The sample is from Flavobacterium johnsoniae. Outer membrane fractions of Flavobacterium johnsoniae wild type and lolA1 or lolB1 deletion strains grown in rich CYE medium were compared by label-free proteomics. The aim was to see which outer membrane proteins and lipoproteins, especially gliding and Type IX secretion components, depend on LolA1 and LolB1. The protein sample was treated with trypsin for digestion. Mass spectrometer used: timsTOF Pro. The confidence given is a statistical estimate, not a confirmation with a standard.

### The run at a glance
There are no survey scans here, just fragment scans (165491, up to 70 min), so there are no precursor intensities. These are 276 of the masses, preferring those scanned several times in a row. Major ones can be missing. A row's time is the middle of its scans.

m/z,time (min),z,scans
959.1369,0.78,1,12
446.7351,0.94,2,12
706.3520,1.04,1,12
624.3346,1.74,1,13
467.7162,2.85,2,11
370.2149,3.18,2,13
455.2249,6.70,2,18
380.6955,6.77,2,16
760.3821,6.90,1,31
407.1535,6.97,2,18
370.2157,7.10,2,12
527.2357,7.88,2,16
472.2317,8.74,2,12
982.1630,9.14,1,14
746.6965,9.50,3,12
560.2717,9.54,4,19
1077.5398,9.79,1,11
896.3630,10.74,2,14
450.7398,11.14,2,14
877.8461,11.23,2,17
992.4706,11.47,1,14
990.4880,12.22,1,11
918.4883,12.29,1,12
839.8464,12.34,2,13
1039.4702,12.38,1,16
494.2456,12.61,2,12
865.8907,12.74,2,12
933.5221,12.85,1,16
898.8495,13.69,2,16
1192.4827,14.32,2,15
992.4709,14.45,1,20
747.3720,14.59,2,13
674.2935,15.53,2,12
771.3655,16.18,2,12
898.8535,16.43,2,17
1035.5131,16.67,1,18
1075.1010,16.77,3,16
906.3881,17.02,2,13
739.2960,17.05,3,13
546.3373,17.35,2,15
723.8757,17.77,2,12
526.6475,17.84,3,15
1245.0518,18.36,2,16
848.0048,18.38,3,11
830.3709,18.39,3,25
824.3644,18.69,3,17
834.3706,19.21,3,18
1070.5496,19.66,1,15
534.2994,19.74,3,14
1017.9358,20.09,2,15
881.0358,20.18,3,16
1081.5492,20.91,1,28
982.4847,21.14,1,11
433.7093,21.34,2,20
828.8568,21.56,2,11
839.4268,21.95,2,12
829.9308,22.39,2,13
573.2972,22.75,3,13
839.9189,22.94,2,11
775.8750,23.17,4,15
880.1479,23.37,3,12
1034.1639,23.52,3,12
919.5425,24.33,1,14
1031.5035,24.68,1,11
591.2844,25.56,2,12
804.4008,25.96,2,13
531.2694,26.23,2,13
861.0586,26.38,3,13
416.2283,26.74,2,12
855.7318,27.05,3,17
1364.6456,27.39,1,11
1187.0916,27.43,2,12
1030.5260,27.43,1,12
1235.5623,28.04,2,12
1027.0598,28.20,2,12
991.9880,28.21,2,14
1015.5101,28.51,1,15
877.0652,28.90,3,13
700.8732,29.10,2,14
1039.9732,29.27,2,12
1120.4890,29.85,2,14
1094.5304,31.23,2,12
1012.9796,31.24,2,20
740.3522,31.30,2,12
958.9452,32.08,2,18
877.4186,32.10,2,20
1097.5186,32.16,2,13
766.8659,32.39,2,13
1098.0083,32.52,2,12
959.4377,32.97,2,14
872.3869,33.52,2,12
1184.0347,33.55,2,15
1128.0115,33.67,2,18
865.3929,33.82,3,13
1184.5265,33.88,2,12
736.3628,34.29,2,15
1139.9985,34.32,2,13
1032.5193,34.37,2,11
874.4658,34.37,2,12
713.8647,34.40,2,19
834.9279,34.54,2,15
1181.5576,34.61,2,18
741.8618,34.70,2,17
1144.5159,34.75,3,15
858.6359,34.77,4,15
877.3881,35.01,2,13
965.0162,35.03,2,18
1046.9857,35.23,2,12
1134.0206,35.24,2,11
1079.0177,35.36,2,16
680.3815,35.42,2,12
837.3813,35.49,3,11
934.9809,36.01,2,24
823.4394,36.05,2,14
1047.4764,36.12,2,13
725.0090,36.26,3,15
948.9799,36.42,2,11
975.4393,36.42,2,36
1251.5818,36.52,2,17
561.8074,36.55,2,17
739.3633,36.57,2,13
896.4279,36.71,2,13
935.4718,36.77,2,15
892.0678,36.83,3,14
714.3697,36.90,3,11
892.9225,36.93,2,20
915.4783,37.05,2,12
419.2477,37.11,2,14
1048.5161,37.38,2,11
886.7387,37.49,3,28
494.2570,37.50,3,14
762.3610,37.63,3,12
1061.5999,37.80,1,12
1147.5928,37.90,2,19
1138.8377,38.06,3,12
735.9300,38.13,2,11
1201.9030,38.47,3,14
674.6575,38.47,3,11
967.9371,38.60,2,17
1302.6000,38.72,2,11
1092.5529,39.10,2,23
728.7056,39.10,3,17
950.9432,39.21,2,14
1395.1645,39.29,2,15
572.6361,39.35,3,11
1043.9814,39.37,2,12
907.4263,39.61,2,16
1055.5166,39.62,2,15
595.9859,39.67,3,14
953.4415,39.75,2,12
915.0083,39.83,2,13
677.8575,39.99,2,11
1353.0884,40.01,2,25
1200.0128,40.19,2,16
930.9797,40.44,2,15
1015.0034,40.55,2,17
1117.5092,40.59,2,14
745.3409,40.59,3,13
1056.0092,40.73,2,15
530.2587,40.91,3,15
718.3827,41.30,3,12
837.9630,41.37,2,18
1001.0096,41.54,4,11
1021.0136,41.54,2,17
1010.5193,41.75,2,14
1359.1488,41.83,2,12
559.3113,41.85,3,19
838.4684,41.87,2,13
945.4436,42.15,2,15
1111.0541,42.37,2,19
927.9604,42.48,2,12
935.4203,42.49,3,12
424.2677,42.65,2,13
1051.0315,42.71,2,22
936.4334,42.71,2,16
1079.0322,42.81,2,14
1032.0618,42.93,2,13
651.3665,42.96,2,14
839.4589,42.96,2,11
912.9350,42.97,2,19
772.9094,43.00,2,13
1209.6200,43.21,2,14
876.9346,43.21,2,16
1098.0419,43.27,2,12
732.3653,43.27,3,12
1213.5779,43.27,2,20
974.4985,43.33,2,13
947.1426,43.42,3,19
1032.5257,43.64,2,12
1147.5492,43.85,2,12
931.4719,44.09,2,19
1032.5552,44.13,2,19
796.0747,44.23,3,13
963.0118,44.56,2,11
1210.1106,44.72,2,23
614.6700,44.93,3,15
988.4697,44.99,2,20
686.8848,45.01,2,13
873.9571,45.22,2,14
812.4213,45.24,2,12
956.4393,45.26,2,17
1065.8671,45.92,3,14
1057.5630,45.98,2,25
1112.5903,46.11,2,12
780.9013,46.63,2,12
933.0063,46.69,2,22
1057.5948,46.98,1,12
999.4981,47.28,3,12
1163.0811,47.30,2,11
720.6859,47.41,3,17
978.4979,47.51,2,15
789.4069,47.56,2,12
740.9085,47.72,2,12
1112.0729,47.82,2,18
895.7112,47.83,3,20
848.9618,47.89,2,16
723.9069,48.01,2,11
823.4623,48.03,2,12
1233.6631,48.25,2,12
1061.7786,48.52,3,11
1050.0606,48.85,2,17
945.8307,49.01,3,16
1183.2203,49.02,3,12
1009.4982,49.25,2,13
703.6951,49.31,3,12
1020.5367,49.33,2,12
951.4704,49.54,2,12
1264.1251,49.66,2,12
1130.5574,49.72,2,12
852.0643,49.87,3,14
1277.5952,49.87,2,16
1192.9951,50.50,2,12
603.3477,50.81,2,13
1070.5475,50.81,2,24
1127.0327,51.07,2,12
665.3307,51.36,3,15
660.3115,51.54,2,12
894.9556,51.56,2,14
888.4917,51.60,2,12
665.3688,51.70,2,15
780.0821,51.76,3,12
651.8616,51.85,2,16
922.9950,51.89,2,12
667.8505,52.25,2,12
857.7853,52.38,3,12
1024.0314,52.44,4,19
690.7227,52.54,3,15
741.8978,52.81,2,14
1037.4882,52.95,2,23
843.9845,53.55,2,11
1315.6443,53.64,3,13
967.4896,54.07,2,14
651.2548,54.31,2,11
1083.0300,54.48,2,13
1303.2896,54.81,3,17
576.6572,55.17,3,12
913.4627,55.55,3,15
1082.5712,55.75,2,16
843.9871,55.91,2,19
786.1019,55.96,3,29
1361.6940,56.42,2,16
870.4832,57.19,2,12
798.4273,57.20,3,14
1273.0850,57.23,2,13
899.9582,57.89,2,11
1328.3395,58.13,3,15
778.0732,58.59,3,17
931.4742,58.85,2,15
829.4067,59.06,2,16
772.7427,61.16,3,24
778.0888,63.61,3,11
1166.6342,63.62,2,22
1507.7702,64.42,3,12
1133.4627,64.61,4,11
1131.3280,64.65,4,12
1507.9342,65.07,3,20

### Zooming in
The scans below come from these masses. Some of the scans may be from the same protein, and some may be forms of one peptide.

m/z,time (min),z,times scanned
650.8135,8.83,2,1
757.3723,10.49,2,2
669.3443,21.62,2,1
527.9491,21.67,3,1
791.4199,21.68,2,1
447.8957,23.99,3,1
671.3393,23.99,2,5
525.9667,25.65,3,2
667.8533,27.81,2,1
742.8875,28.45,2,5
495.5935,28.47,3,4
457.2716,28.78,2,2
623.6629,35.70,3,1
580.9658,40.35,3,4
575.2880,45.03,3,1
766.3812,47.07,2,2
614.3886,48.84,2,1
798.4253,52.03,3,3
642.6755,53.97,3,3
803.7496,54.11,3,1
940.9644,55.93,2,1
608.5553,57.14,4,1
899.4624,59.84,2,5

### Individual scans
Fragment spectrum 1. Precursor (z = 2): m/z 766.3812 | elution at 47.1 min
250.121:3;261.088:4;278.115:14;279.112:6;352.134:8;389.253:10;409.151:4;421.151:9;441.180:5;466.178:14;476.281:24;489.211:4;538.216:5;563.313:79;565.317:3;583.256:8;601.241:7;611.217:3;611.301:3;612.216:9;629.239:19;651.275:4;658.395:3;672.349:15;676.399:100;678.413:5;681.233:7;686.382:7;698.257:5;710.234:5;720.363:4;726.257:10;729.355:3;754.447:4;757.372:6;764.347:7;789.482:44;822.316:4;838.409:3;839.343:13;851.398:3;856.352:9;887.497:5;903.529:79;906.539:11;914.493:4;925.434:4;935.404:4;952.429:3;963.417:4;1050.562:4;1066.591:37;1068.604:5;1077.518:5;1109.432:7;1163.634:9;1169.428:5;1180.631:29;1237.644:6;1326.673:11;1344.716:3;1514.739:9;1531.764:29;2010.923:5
Possible identities: {"GMYNYNLLSSLTR": "secure"}
Protein: NTE family protein (SAMN05444388_10988, A0A1M5S1J3)
Interpreted peaks: 250.121 (int(YN-CO)), 278.115 (int(YN)), 352.134 (b3), 389.253 (y3), 409.151 (int(MYN)), 441.180 (int(YNY)), 466.178 (b4), 476.281 (y4), 563.313 (y5), 601.241 (a5), 611.217 (b5-H2O), 612.216 (b5-NH3), 629.239 (b5), 658.395 (y6-H2O), 672.349 (y11++), 676.399 (y6), 726.257 (b6-NH3), 729.355 (y12-NH3++), 757.372 (p-H2O++), 789.482 (y7), 839.343 (b7-NH3), 856.352 (b7), 903.529 (y8), 952.429 (b8-NH3), 1066.591 (y9), 1180.631 (y10), 1326.673 (y11-NH3), 1531.764 (p)

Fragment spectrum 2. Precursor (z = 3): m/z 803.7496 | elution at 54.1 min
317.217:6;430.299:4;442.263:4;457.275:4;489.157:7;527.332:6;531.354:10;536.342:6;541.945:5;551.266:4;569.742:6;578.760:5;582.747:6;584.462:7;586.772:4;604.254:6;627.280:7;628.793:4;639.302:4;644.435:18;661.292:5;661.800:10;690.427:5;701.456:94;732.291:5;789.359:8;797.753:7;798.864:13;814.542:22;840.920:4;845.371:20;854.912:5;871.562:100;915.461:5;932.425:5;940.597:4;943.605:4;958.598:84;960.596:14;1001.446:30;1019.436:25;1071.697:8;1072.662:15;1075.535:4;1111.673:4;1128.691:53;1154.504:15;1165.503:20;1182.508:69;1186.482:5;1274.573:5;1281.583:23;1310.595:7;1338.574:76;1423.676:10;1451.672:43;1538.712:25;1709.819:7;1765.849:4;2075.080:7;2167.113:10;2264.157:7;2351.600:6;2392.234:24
Possible identities: {"DKPM[+15.9949]DELSSYVGISGLGLTLGLK": "uncertain", "DKPM[+15.9949]DELSSYVGISGLGLTLGIK": "uncertain"}
Protein: Outer membrane protein beta-barrel domain-containing protein (Fjoh_1311, A5FKD0)
Interpreted peaks under the best match: 317.217 (y3), 430.299 (y4), 527.332 (y11-H2O++), 531.354 (y5), 536.342 (y11++), 582.747 (b10-H2O++), 644.435 (y6), 661.292 (b12-NH3++), 701.456 (y7), 732.291 (b6), 789.359 (b15-H2O++), 797.753 (p-H2O+++), 814.542 (y8), 845.371 (b7), 854.912 (b16++), 871.562 (y9), 940.597 (y10-H2O), 958.598 (y10), 1019.436 (b9), 1071.697 (y11), 1075.535 (b21++), 1111.673 (y12-NH3), 1128.691 (y12), 1154.504 (a10), 1182.508 (b10), 1281.583 (b11), 1310.595 (a12), 1338.574 (b12), 1423.676 (a13), 1451.672 (b13), 1538.712 (b14), 1765.849 (b17)

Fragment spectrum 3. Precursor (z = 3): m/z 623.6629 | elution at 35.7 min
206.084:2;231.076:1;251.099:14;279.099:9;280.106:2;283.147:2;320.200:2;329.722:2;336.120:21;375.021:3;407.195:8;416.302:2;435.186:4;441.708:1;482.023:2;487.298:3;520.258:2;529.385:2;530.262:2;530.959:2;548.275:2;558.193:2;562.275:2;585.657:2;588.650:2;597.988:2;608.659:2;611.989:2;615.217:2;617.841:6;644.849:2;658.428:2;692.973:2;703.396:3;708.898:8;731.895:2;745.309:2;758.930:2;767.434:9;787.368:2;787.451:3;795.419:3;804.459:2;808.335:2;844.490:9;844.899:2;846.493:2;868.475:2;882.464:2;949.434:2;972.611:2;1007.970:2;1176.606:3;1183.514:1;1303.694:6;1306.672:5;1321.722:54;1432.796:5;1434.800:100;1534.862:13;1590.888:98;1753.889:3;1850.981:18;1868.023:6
Possible identities: {"DYGVISFDKGEEIIRK": "secure"}
Protein: NTE family protein (SAMN05444388_10988, A0A1M5S1J3)
Interpreted peaks: 251.099 (a2), 279.099 (b2), 329.722 (y5++), 336.120 (b3), 407.195 (a4), 416.302 (y3), 435.186 (b4), 529.385 (y4), 530.262 (b5-H2O), 548.275 (b5), 617.841 (y10++), 658.428 (y5), 708.898 (y12-H2O++), 758.930 (y13-NH3++), 767.434 (y13++), 844.490 (y7), 868.475 (y15-H2O++), 1303.694 (y11-H2O), 1321.722 (y11), 1434.800 (y12), 1590.888 (y14)

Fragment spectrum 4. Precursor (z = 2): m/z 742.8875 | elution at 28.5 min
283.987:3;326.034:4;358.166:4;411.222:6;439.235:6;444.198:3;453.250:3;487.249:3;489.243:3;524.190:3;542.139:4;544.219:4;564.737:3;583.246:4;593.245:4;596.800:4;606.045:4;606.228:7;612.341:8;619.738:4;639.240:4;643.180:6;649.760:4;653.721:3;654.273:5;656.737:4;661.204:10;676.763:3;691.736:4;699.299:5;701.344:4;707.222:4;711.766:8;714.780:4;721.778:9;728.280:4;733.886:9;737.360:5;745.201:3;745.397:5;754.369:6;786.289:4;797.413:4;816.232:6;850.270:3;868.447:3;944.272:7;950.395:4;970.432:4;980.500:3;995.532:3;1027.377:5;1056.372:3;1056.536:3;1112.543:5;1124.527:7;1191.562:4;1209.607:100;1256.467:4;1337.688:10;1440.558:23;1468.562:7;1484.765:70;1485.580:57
Possible identities: {"FKPGSTITYDDLK": "probable"}
Protein: NTE family protein (SAMN05444388_10988, A0A1M5S1J3)
Interpreted peaks: 596.800 (y11-NH3++), 733.886 (p-H2O++), 754.369 (y6), 995.532 (b9), 1112.543 (y10), 1209.607 (y11), 1337.688 (y12), 1484.765 (p)

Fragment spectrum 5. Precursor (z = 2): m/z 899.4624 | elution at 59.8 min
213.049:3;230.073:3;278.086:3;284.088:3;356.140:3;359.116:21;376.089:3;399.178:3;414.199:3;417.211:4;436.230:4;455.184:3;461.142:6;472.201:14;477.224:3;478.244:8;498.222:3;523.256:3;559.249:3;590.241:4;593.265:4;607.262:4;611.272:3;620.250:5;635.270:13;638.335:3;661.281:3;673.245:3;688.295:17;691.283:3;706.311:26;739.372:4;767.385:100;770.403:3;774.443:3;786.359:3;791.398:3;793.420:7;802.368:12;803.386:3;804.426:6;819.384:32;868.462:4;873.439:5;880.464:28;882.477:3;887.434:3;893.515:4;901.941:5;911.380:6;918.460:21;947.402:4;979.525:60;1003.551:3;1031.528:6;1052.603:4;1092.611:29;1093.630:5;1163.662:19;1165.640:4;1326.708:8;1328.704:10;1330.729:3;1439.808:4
Possible identities: {"NDELYAIVLPFSNFR": "secure"}
Protein: NTE family protein (SAMN05444388_10988, A0A1M5S1J3)
Interpreted peaks: 213.049 (b2-NH3), 230.073 (b2), 359.116 (b3), 436.230 (y3), 455.184 (b4-NH3), 472.201 (b4), 523.256 (y4), 593.265 (int(PFSNF)), 635.270 (b5), 688.295 (b6-H2O), 706.311 (b6), 767.385 (y6), 802.368 (b7-NH3), 819.384 (b7), 880.464 (y7), 918.460 (b8), 979.525 (y8), 1031.528 (b9), 1092.611 (y9), 1163.662 (y10), 1326.708 (y11), 1439.808 (y12)

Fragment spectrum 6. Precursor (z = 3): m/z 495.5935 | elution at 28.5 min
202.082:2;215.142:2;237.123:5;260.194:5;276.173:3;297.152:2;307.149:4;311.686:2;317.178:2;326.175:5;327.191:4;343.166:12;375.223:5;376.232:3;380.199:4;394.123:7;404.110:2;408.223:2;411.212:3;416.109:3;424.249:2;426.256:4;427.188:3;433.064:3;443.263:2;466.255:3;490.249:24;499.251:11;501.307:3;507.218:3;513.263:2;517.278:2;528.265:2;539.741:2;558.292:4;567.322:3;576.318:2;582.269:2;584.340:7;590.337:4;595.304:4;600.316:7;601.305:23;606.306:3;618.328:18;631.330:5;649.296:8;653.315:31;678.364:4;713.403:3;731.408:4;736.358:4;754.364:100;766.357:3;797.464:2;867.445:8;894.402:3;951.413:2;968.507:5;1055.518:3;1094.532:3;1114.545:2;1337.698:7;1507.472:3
Possible identities: {"FKPGSTITYDDLK": "secure"}
Protein: NTE family protein (SAMN05444388_10988, A0A1M5S1J3)
Interpreted peaks: 260.194 (y2), 276.173 (b2), 375.223 (y3), 394.123 (int(YDD)), 408.223 (b8-NH3++), 490.249 (y4), 517.278 (b5), 528.265 (y9++), 600.316 (b6-H2O), 601.305 (b6-NH3), 618.328 (b6), 653.315 (y5), 713.403 (b7-H2O), 731.408 (b7), 736.358 (y6-H2O), 754.364 (y6), 867.445 (y7), 968.507 (y8), 1055.518 (y9), 1094.532 (y10-H2O), 1337.698 (y12)

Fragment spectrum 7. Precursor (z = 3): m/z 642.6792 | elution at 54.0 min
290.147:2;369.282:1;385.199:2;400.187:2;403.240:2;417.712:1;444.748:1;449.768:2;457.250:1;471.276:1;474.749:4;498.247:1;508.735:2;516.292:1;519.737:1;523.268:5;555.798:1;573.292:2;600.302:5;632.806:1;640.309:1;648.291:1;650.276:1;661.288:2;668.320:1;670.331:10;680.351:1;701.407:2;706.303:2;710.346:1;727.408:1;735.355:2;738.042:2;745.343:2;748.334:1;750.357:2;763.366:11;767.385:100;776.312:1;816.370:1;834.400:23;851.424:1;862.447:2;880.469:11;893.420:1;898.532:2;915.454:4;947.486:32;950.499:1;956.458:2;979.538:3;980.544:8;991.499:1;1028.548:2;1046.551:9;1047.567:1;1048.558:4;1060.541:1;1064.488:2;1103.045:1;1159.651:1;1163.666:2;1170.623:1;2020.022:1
Compared with scan 5, this peptide measures about 128.11 Da heavier. Recurring here: that scan's y4, y6, y7, y8 and y10. Moved by the same mass: that scan's b4 to 600.302 (b5 here), b5 to 763.366 (b6 here), b6 to 834.400 (b7 here), b7 to 947.486 (b8 here), b8 to 1046.551 (b9 here).
Possible identities: {"KNDELYAIVLPFSNFR": "secure"}
Protein: NTE family protein (SAMN05444388_10988, A0A1M5S1J3)
Interpreted peaks: 523.268 (y4), 600.302 (b5), 670.331 (y5), 745.343 (b6-H2O), 750.357 (y6-NH3), 763.366 (b6), 767.385 (y6), 834.400 (b7), 862.447 (y7-H2O), 880.469 (y7), 947.486 (b8), 979.538 (y8), 1028.548 (b9-H2O), 1046.551 (b9), 1159.651 (b10), 1163.666 (y10)

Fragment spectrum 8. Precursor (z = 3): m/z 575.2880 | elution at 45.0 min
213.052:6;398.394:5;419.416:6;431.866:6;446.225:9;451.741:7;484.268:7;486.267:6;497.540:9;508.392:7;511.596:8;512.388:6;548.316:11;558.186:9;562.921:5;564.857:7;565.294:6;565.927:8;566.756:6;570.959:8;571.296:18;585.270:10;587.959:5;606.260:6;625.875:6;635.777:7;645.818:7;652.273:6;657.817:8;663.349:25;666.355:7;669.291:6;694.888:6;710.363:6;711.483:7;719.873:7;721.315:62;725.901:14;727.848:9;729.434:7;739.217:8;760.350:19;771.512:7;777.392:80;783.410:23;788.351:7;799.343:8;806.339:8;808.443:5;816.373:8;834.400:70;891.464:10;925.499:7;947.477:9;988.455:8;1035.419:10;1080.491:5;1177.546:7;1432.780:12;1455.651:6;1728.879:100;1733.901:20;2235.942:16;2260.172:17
Possible identities: {"KTNFDDLINDYIPR": "probable"}
Protein: NTE family protein (SAMN05444388_10988, A0A1M5S1J3)
Interpreted peaks: 548.316 (y4), 663.349 (y5), 721.315 (b6), 760.350 (y6-NH3), 777.392 (y6), 816.373 (b7-H2O), 834.400 (b7), 947.477 (b8)

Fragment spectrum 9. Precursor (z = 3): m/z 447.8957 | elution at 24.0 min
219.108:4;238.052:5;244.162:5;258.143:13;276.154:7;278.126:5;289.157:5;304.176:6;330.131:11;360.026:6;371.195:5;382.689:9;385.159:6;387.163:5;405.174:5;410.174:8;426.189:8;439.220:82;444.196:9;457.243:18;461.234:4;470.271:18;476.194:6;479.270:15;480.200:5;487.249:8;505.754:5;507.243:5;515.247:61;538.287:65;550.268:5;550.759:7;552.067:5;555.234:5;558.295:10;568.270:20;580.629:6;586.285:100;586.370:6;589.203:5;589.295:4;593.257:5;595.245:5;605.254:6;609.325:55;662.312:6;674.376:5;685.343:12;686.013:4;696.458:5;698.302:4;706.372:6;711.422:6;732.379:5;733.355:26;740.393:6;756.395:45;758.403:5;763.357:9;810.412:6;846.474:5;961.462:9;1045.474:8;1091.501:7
Possible identities: {"KGEEAAFAVYEK": "secure"}
Protein: NTE family protein (SAMN05444388_10988, A0A1M5S1J3)
Interpreted peaks: 258.143 (y2-H2O), 276.154 (y2), 330.131 (int(EEA)), 439.220 (y3), 487.249 (a5), 515.247 (b5), 538.287 (y4), 568.270 (b6-H2O), 586.285 (b6), 609.325 (y5), 733.355 (b7), 756.395 (y6), 810.412 (y7-NH3)

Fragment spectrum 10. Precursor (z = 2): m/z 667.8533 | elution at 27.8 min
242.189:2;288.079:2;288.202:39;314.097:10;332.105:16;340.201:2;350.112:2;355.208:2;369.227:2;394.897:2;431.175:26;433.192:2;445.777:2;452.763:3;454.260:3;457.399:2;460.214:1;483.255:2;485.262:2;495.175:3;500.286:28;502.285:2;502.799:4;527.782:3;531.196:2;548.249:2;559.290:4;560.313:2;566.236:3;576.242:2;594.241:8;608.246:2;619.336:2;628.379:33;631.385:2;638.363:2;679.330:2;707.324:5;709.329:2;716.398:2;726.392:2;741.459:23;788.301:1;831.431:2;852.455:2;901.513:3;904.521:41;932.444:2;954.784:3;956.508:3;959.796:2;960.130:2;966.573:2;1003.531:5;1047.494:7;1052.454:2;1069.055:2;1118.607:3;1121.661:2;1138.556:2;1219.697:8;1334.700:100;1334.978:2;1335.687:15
Possible identities: {"DTDVYIKPDIR": "secure"}
Protein: NTE family protein (SAMN05444388_10988, A0A1M5S1J3)
Interpreted peaks: 288.202 (y2), 314.097 (b3-H2O), 332.105 (b3), 431.175 (b4), 452.763 (y7++), 483.255 (y4-NH3), 500.286 (y4), 594.241 (b5), 628.379 (y5), 679.330 (a6), 707.324 (b6), 741.459 (y6), 904.521 (y7), 1047.494 (b9), 1118.607 (y9)

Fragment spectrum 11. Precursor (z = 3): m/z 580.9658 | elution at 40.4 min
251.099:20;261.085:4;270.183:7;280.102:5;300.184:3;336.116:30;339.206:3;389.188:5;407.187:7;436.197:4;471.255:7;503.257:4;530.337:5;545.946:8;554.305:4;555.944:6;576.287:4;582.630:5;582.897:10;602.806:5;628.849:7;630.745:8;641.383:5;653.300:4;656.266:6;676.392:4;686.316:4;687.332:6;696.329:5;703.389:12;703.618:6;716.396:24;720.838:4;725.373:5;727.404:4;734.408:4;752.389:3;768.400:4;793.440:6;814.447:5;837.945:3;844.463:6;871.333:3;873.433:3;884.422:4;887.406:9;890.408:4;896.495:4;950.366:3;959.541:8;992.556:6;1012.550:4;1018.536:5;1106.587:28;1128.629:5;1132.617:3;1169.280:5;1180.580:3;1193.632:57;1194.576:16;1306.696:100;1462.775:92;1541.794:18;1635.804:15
Relative to scan 3, the neutral mass is about 128.09 Da lighter. Shared peaks include scan 3's b3. Shifted by that mass, divided by the ion's charge: that scan's y5 to 530.337 (y4 here), y7 to 716.396 (y6 here), y11 to 1193.632 (y10 here), y12 to 1306.696 (y11 here), y13++ to 703.389 (y12++ here).
Possible identities: {"DYGVISFDKGEEIIR": "secure"}
Protein: NTE family protein (SAMN05444388_10988, A0A1M5S1J3)
Interpreted peaks: 251.099 (a2), 261.085 (b2-H2O), 270.183 (int(GVI)), 336.116 (b3), 471.255 (y8-H2O++), 530.337 (y4), 703.389 (y12++), 716.396 (y6), 1106.587 (y9), 1193.632 (y10), 1306.696 (y11), 1462.775 (y13)

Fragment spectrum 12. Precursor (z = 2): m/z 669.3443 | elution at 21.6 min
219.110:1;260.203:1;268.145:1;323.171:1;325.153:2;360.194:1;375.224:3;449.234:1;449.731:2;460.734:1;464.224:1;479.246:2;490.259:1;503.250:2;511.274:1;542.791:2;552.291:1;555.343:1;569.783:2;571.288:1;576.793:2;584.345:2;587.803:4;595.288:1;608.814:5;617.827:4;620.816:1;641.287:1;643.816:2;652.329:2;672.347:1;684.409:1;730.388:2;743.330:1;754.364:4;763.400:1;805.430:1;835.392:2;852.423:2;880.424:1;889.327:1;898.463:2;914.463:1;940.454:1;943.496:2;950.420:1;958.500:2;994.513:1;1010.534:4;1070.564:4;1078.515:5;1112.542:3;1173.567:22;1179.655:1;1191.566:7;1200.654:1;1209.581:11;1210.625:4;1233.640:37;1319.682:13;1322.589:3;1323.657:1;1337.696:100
Compared with scan 6, this peptide measures about 147.08 Da lighter. Recurring here: that scan's y3, y4 and y6.
Possible identities: {"KPGSTITYDDLK": "probable"}
Protein: NTE family protein (SAMN05444388_10988, A0A1M5S1J3)
Interpreted peaks: 375.224 (y3), 490.259 (y4), 584.345 (b6), 754.364 (y6), 1078.515 (b10), 1112.542 (y10), 1173.567 (b11-H2O), 1191.566 (b11), 1209.581 (y11), 1337.696 (p)

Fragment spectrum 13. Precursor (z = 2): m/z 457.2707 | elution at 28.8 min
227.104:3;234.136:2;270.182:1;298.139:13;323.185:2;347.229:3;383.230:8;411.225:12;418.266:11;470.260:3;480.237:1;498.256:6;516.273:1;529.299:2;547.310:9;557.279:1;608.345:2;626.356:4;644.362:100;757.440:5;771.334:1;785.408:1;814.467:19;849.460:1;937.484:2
Possible identities: {"VGIPEALSK": "secure"}
Protein: NTE family protein (SAMN05444388_10988, A0A1M5S1J3)
Interpreted peaks: 227.104 (int(PE)), 270.182 (b3), 298.139 (int(PEA)), 347.229 (y3), 411.225 (int(IPEA)), 418.266 (y4), 498.256 (int(PEALS)), 529.299 (y5-H2O), 547.310 (y5), 626.356 (y6-H2O), 644.362 (y6), 757.440 (y7), 814.467 (y8)

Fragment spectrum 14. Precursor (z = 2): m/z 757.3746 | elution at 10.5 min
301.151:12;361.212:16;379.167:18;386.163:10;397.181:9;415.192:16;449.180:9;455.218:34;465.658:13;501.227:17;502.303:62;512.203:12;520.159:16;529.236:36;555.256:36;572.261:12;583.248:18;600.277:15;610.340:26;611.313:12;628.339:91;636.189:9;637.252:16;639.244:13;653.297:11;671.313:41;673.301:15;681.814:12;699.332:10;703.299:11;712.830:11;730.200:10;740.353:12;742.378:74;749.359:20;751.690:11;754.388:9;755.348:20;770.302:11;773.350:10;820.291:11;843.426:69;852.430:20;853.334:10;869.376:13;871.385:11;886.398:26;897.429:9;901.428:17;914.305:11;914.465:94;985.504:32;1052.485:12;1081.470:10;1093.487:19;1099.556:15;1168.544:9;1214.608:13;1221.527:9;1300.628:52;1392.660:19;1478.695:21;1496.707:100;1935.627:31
Possible identities: {"VNSNNAATNPNGVNK": "secure"}
Protein: Outer membrane protein beta-barrel domain-containing protein (Fjoh_1311, A5FKD0)
Interpreted peaks: 301.151 (b3), 397.181 (b4-H2O), 415.192 (b4), 512.203 (b5-NH3), 529.236 (b5), 583.248 (b6-NH3), 600.277 (b6), 611.313 (y6-NH3), 628.339 (y6), 653.297 (b7-H2O), 671.313 (b7), 699.332 (y14-NH3++), 742.378 (y7), 843.426 (y8), 869.376 (b9-NH3), 886.398 (b9), 897.429 (y9-NH3), 914.465 (y9), 985.504 (y10), 1099.556 (y11), 1300.628 (y13)

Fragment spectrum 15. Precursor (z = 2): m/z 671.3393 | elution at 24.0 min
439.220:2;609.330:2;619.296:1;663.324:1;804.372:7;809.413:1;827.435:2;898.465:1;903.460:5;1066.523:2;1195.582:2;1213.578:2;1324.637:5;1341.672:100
Possible identities: {"KGEEAAFAVYEK": "probable"}
Protein: NTE family protein (SAMN05444388_10988, A0A1M5S1J3)
Interpreted peaks: 439.220 (y3), 609.330 (y5), 809.413 (y7-H2O), 827.435 (y7), 898.465 (y8), 903.460 (b9), 1066.523 (b10), 1195.582 (b11), 1213.578 (y11), 1341.672 (p)

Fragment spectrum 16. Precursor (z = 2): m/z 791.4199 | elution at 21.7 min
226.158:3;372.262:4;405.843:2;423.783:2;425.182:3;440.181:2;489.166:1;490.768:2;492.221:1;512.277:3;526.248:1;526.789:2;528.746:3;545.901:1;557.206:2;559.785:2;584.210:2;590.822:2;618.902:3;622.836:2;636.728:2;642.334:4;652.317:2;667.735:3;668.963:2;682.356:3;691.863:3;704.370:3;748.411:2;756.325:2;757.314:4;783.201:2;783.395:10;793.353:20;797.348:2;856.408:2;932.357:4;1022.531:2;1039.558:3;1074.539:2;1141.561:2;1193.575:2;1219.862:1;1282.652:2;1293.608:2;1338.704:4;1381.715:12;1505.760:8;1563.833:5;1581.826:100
Possible identities: {"SLVNEDNFYKKPK": "probable"}
Protein: NTE family protein (SAMN05444388_10988, A0A1M5S1J3)
Interpreted peaks: 372.262 (y3), 526.248 (b5-NH3), 682.356 (y11-H2O++), 1022.531 (y8-NH3), 1039.558 (y8), 1282.652 (y10), 1381.715 (y11), 1581.826 (p)

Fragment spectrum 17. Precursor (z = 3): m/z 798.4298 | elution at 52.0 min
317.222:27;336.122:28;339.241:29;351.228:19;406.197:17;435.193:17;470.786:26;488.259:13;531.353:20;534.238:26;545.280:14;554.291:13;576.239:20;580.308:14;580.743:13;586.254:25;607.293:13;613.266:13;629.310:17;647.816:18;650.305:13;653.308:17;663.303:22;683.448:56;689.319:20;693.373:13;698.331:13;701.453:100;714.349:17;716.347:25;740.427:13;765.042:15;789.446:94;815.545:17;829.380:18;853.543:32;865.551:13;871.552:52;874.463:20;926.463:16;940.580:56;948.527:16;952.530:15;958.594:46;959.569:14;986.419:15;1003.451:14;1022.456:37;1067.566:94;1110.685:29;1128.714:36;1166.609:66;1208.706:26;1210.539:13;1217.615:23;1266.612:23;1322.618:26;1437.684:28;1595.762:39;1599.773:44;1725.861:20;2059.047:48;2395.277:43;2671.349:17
Possible identities: {"DKPMDELSSYVGISGLGLTLGLK": "uncertain", "DKPMDELSSYVGISGLGLTLGIK": "uncertain"}
Protein: Outer membrane protein beta-barrel domain-containing protein (Fjoh_1311, A5FKD0)
Interpreted peaks under the best match: 317.222 (y3), 351.228 (y7++), 470.786 (y10-H2O++), 531.353 (y5), 586.254 (int(PMDEL)), 683.448 (y7-H2O), 701.453 (y7), 829.380 (b7), 853.543 (y9-H2O), 871.552 (y9), 940.580 (y10-H2O), 952.530 (y19-H2O++), 958.594 (y10), 986.419 (b9-NH3), 1003.451 (b9), 1067.566 (b21++), 1110.685 (y12-H2O), 1128.714 (y12), 1322.618 (b12), 2059.047 (b20-H2O)

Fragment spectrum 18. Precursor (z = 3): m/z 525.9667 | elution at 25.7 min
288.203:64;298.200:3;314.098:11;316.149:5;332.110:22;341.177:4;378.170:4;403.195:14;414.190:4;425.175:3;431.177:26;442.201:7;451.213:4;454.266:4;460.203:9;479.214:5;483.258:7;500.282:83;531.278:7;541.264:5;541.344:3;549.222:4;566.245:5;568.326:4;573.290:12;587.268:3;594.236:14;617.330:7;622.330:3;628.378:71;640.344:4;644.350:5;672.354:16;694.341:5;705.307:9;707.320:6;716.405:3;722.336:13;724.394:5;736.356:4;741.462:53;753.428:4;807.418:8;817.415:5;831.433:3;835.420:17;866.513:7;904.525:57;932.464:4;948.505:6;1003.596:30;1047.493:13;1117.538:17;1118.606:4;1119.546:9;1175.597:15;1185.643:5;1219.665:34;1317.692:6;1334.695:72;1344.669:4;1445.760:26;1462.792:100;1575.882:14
Compared with scan 10, the neutral mass is about 241.19 Da heavier. Shared peaks include that scan's y2, y4, y5, y6 and y7. Moved by the same mass: that scan's b3 to 573.290 (b5 here), b4 to 672.354 (b6 here), b5 to 835.420 (b7 here), b6 to 948.505 (b8 here).
Possible identities: {"IKDTDVYIKPDIR": "secure"}
Protein: NTE family protein (SAMN05444388_10988, A0A1M5S1J3)
Interpreted peaks: 288.203 (y2), 314.098 (int(DTD-H2O)), 316.149 (int(TDV)), 332.110 (int(DTD)), 431.177 (int(DTDV)), 454.266 (int(IKPD)), 460.203 (int(KDTD)), 479.214 (int(TDVY)), 483.258 (y4-NH3), 500.282 (y4), 573.290 (b5), 628.378 (y5), 672.354 (b6), 741.462 (y6), 817.415 (b7-H2O), 835.420 (b7), 904.525 (y7), 948.505 (b8), 1003.596 (y8), 1219.665 (y10), 1334.695 (y11), 1445.760 (y12-NH3), 1462.792 (y12), 1575.882 (p)

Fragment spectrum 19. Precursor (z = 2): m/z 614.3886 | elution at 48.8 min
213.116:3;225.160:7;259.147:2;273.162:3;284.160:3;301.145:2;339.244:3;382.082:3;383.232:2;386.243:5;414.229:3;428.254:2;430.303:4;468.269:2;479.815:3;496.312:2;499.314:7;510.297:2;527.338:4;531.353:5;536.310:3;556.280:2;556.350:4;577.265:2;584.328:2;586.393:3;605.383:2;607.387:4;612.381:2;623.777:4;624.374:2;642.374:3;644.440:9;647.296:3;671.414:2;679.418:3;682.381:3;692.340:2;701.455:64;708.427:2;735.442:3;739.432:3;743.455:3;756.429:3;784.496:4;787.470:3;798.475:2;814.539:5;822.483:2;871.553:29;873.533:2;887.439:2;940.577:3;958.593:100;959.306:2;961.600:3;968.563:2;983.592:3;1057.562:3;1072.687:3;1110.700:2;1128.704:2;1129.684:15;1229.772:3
Possible identities: {"VGISGLGLTLGIK": "uncertain", "VGISGLGLTLGLK": "uncertain"}
Protein: Outer membrane protein beta-barrel domain-containing protein (Fjoh_1311, A5FKD0)
Interpreted peaks under the best match: 386.243 (a5), 414.229 (b5), 430.303 (y4), 527.338 (y11-H2O++), 531.353 (y5), 556.350 (y12-NH3++), 605.383 (p-H2O++), 644.440 (y6), 679.418 (b8-H2O), 701.455 (y7), 798.475 (b9), 814.539 (y8), 871.553 (y9), 940.577 (y10-H2O), 958.593 (y10), 968.563 (b11), 1110.700 (y12-H2O), 1128.704 (y12)

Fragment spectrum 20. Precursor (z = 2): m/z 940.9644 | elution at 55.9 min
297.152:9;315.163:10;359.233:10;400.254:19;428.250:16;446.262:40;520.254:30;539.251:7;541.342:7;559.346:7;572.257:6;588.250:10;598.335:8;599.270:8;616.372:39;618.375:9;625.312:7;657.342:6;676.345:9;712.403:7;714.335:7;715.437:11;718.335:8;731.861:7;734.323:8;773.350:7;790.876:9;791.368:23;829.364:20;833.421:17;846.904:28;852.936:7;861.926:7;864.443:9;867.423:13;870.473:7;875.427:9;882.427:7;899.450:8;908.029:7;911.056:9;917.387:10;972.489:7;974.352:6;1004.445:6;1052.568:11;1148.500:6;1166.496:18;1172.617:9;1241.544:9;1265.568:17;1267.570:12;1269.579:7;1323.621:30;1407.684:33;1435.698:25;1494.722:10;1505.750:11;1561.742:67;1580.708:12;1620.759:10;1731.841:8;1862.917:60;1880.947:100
Possible identities: {"DKPMDELSSYVGISGLGL": "probable"}
Protein: Outer membrane protein beta-barrel domain-containing protein (Fjoh_1311, A5FKD0)
Interpreted peaks: 359.233 (y4), 428.250 (y5-H2O), 446.262 (y5), 541.342 (y6-H2O), 559.346 (y6), 616.372 (y7), 715.437 (y8), 718.335 (b13++), 829.364 (b7), 846.904 (b16++), 875.427 (b17++), 1052.568 (y11), 1148.500 (b10-H2O), 1166.496 (b10), 1265.568 (b11), 1407.684 (a13), 1435.698 (b13), 1561.742 (b15-H2O), 1731.841 (b17-H2O), 1880.947 (p)

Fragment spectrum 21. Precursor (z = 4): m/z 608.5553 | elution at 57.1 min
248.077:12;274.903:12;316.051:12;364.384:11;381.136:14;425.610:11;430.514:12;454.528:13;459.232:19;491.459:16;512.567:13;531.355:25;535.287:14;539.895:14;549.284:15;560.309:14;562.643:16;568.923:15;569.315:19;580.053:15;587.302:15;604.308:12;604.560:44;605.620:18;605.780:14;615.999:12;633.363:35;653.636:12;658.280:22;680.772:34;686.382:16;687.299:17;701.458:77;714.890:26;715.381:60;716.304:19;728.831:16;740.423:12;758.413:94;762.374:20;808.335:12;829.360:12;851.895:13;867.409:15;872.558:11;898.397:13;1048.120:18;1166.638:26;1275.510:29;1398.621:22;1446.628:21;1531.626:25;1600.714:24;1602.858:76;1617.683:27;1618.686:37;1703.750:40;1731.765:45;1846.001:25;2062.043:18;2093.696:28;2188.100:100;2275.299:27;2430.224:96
Possible identities: unidentified

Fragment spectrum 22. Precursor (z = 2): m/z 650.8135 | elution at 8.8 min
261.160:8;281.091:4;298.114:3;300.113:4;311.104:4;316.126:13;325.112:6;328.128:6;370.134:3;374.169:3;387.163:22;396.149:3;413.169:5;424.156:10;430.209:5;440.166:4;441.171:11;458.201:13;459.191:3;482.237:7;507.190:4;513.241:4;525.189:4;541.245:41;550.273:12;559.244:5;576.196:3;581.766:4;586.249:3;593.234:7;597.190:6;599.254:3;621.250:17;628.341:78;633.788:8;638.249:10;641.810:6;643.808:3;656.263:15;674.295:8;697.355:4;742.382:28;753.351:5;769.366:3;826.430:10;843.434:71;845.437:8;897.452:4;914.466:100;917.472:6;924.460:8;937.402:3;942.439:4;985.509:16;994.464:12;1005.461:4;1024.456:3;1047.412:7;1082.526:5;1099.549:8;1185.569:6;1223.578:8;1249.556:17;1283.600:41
Compared with scan 14, the neutral mass is about 213.12 Da lighter. Shared peaks include scan 14's y6, y7, y8, y9, y10 and y11. Shifted by that mass: scan 14's b6 to 387.163 (b4 here), b7 to 458.201 (b5 here).
Possible identities: {"SNNAATNPNGVNK": "secure"}
Protein: Outer membrane protein beta-barrel domain-containing protein (Fjoh_1311, A5FKD0)
Interpreted peaks: 261.160 (y2), 298.114 (b3-H2O), 316.126 (b3), 370.134 (b4-NH3), 387.163 (b4), 441.171 (b5-NH3), 458.201 (b5), 482.237 (int(PNGVN)), 541.245 (b6-H2O), 550.273 (y11++), 559.244 (b6), 628.341 (y6), 641.810 (p-H2O++), 656.263 (b7-NH3), 742.382 (y7), 843.434 (y8), 897.452 (y9-NH3), 914.466 (y9), 985.509 (y10), 1082.526 (y11-NH3), 1099.549 (y11)

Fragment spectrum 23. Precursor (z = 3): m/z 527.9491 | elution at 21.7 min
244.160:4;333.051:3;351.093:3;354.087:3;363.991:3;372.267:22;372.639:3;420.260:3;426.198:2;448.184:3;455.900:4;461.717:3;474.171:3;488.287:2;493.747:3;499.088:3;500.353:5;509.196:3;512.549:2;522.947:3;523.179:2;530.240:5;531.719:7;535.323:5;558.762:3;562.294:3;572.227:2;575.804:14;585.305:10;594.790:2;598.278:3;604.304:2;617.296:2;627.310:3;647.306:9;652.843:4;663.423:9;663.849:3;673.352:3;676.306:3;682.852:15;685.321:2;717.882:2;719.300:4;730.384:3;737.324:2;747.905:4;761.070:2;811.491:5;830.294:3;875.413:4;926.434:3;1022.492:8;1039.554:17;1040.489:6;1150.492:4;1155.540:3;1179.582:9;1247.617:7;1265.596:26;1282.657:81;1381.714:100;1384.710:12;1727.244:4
The same neutral mass as scan 16, in a different charge state and at about the same time. The peaks in common include scan 16's y3, y8, y10 and y11.
Possible identities: {"SLVNEDNFYKKPK": "secure"}
Protein: NTE family protein (SAMN05444388_10988, A0A1M5S1J3)
Interpreted peaks: 372.267 (y3), 420.260 (int(YKK)), 500.353 (y4), 575.804 (y9-H2O++), 663.423 (y5), 682.852 (y11-NH3++), 747.905 (y12++), 1039.554 (y8), 1265.596 (y10-NH3), 1282.657 (y10), 1381.714 (y11)

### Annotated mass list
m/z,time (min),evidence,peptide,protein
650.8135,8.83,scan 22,SNNAATNPNGVNK,Outer membrane protein beta-barrel domain-containing protein (A5FKD0)
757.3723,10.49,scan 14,VNSNNAATNPNGVNK,Outer membrane protein beta-barrel domain-containing protein (A5FKD0)
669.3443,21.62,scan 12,KPGSTITYDDLK,NTE family protein (A0A1M5S1J3)
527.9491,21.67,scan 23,SLVNEDNFYKKPK,NTE family protein (A0A1M5S1J3)
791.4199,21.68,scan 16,SLVNEDNFYKKPK,NTE family protein (A0A1M5S1J3)
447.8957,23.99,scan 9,KGEEAAFAVYEK,NTE family protein (A0A1M5S1J3)
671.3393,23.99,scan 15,KGEEAAFAVYEK,NTE family protein (A0A1M5S1J3)
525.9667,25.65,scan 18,IKDTDVYIKPDIR,NTE family protein (A0A1M5S1J3)
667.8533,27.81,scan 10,DTDVYIKPDIR,NTE family protein (A0A1M5S1J3)
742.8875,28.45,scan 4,FKPGSTITYDDLK,NTE family protein (A0A1M5S1J3)
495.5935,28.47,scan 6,FKPGSTITYDDLK,NTE family protein (A0A1M5S1J3)
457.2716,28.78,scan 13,VGIPEALSK,NTE family protein (A0A1M5S1J3)
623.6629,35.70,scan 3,DYGVISFDKGEEIIRK,NTE family protein (A0A1M5S1J3)
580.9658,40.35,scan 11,DYGVISFDKGEEIIR,NTE family protein (A0A1M5S1J3)
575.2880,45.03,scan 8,KTNFDDLINDYIPR,NTE family protein (A0A1M5S1J3)
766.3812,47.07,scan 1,GMYNYNLLSSLTR,NTE family protein (A0A1M5S1J3)
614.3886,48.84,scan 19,VGISGLGLTLGIK (I or L uncertain),Outer membrane protein beta-barrel domain-containing protein (A5FKD0)
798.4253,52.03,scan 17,DKPMDELSSYVGISGLGLTLGLK (I or L uncertain),Outer membrane protein beta-barrel domain-containing protein (A5FKD0)
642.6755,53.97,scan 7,KNDELYAIVLPFSNFR,NTE family protein (A0A1M5S1J3)
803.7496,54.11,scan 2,DKPM[+15.9949]DELSSYVGISGLGLTLGLK (I or L uncertain),Outer membrane protein beta-barrel domain-containing protein (A5FKD0)
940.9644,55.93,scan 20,DKPMDELSSYVGISGLGL,Outer membrane protein beta-barrel domain-containing protein (A5FKD0)
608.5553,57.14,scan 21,unlabelled,-
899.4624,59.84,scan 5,NDELYAIVLPFSNFR,NTE family protein (A0A1M5S1J3)

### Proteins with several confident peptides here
- Scans 1, 3, 4, 5, 6, 7, 8, 9, 10, 11, 12, 13, 15, 16, 18 and 23: 13 peptides of NTE family protein (SAMN05444388_10988, A0A1M5S1J3). These scans cover residues 113-126, 135-172, 291-330, 333-345 and 377-389 of its 760 residues.
- Scans 2, 14, 17, 19, 20 and 22: 5 peptides of Outer membrane protein beta-barrel domain-containing protein (Fjoh_1311, A5FKD0). These scans cover residues 268-305 of its 308 residues.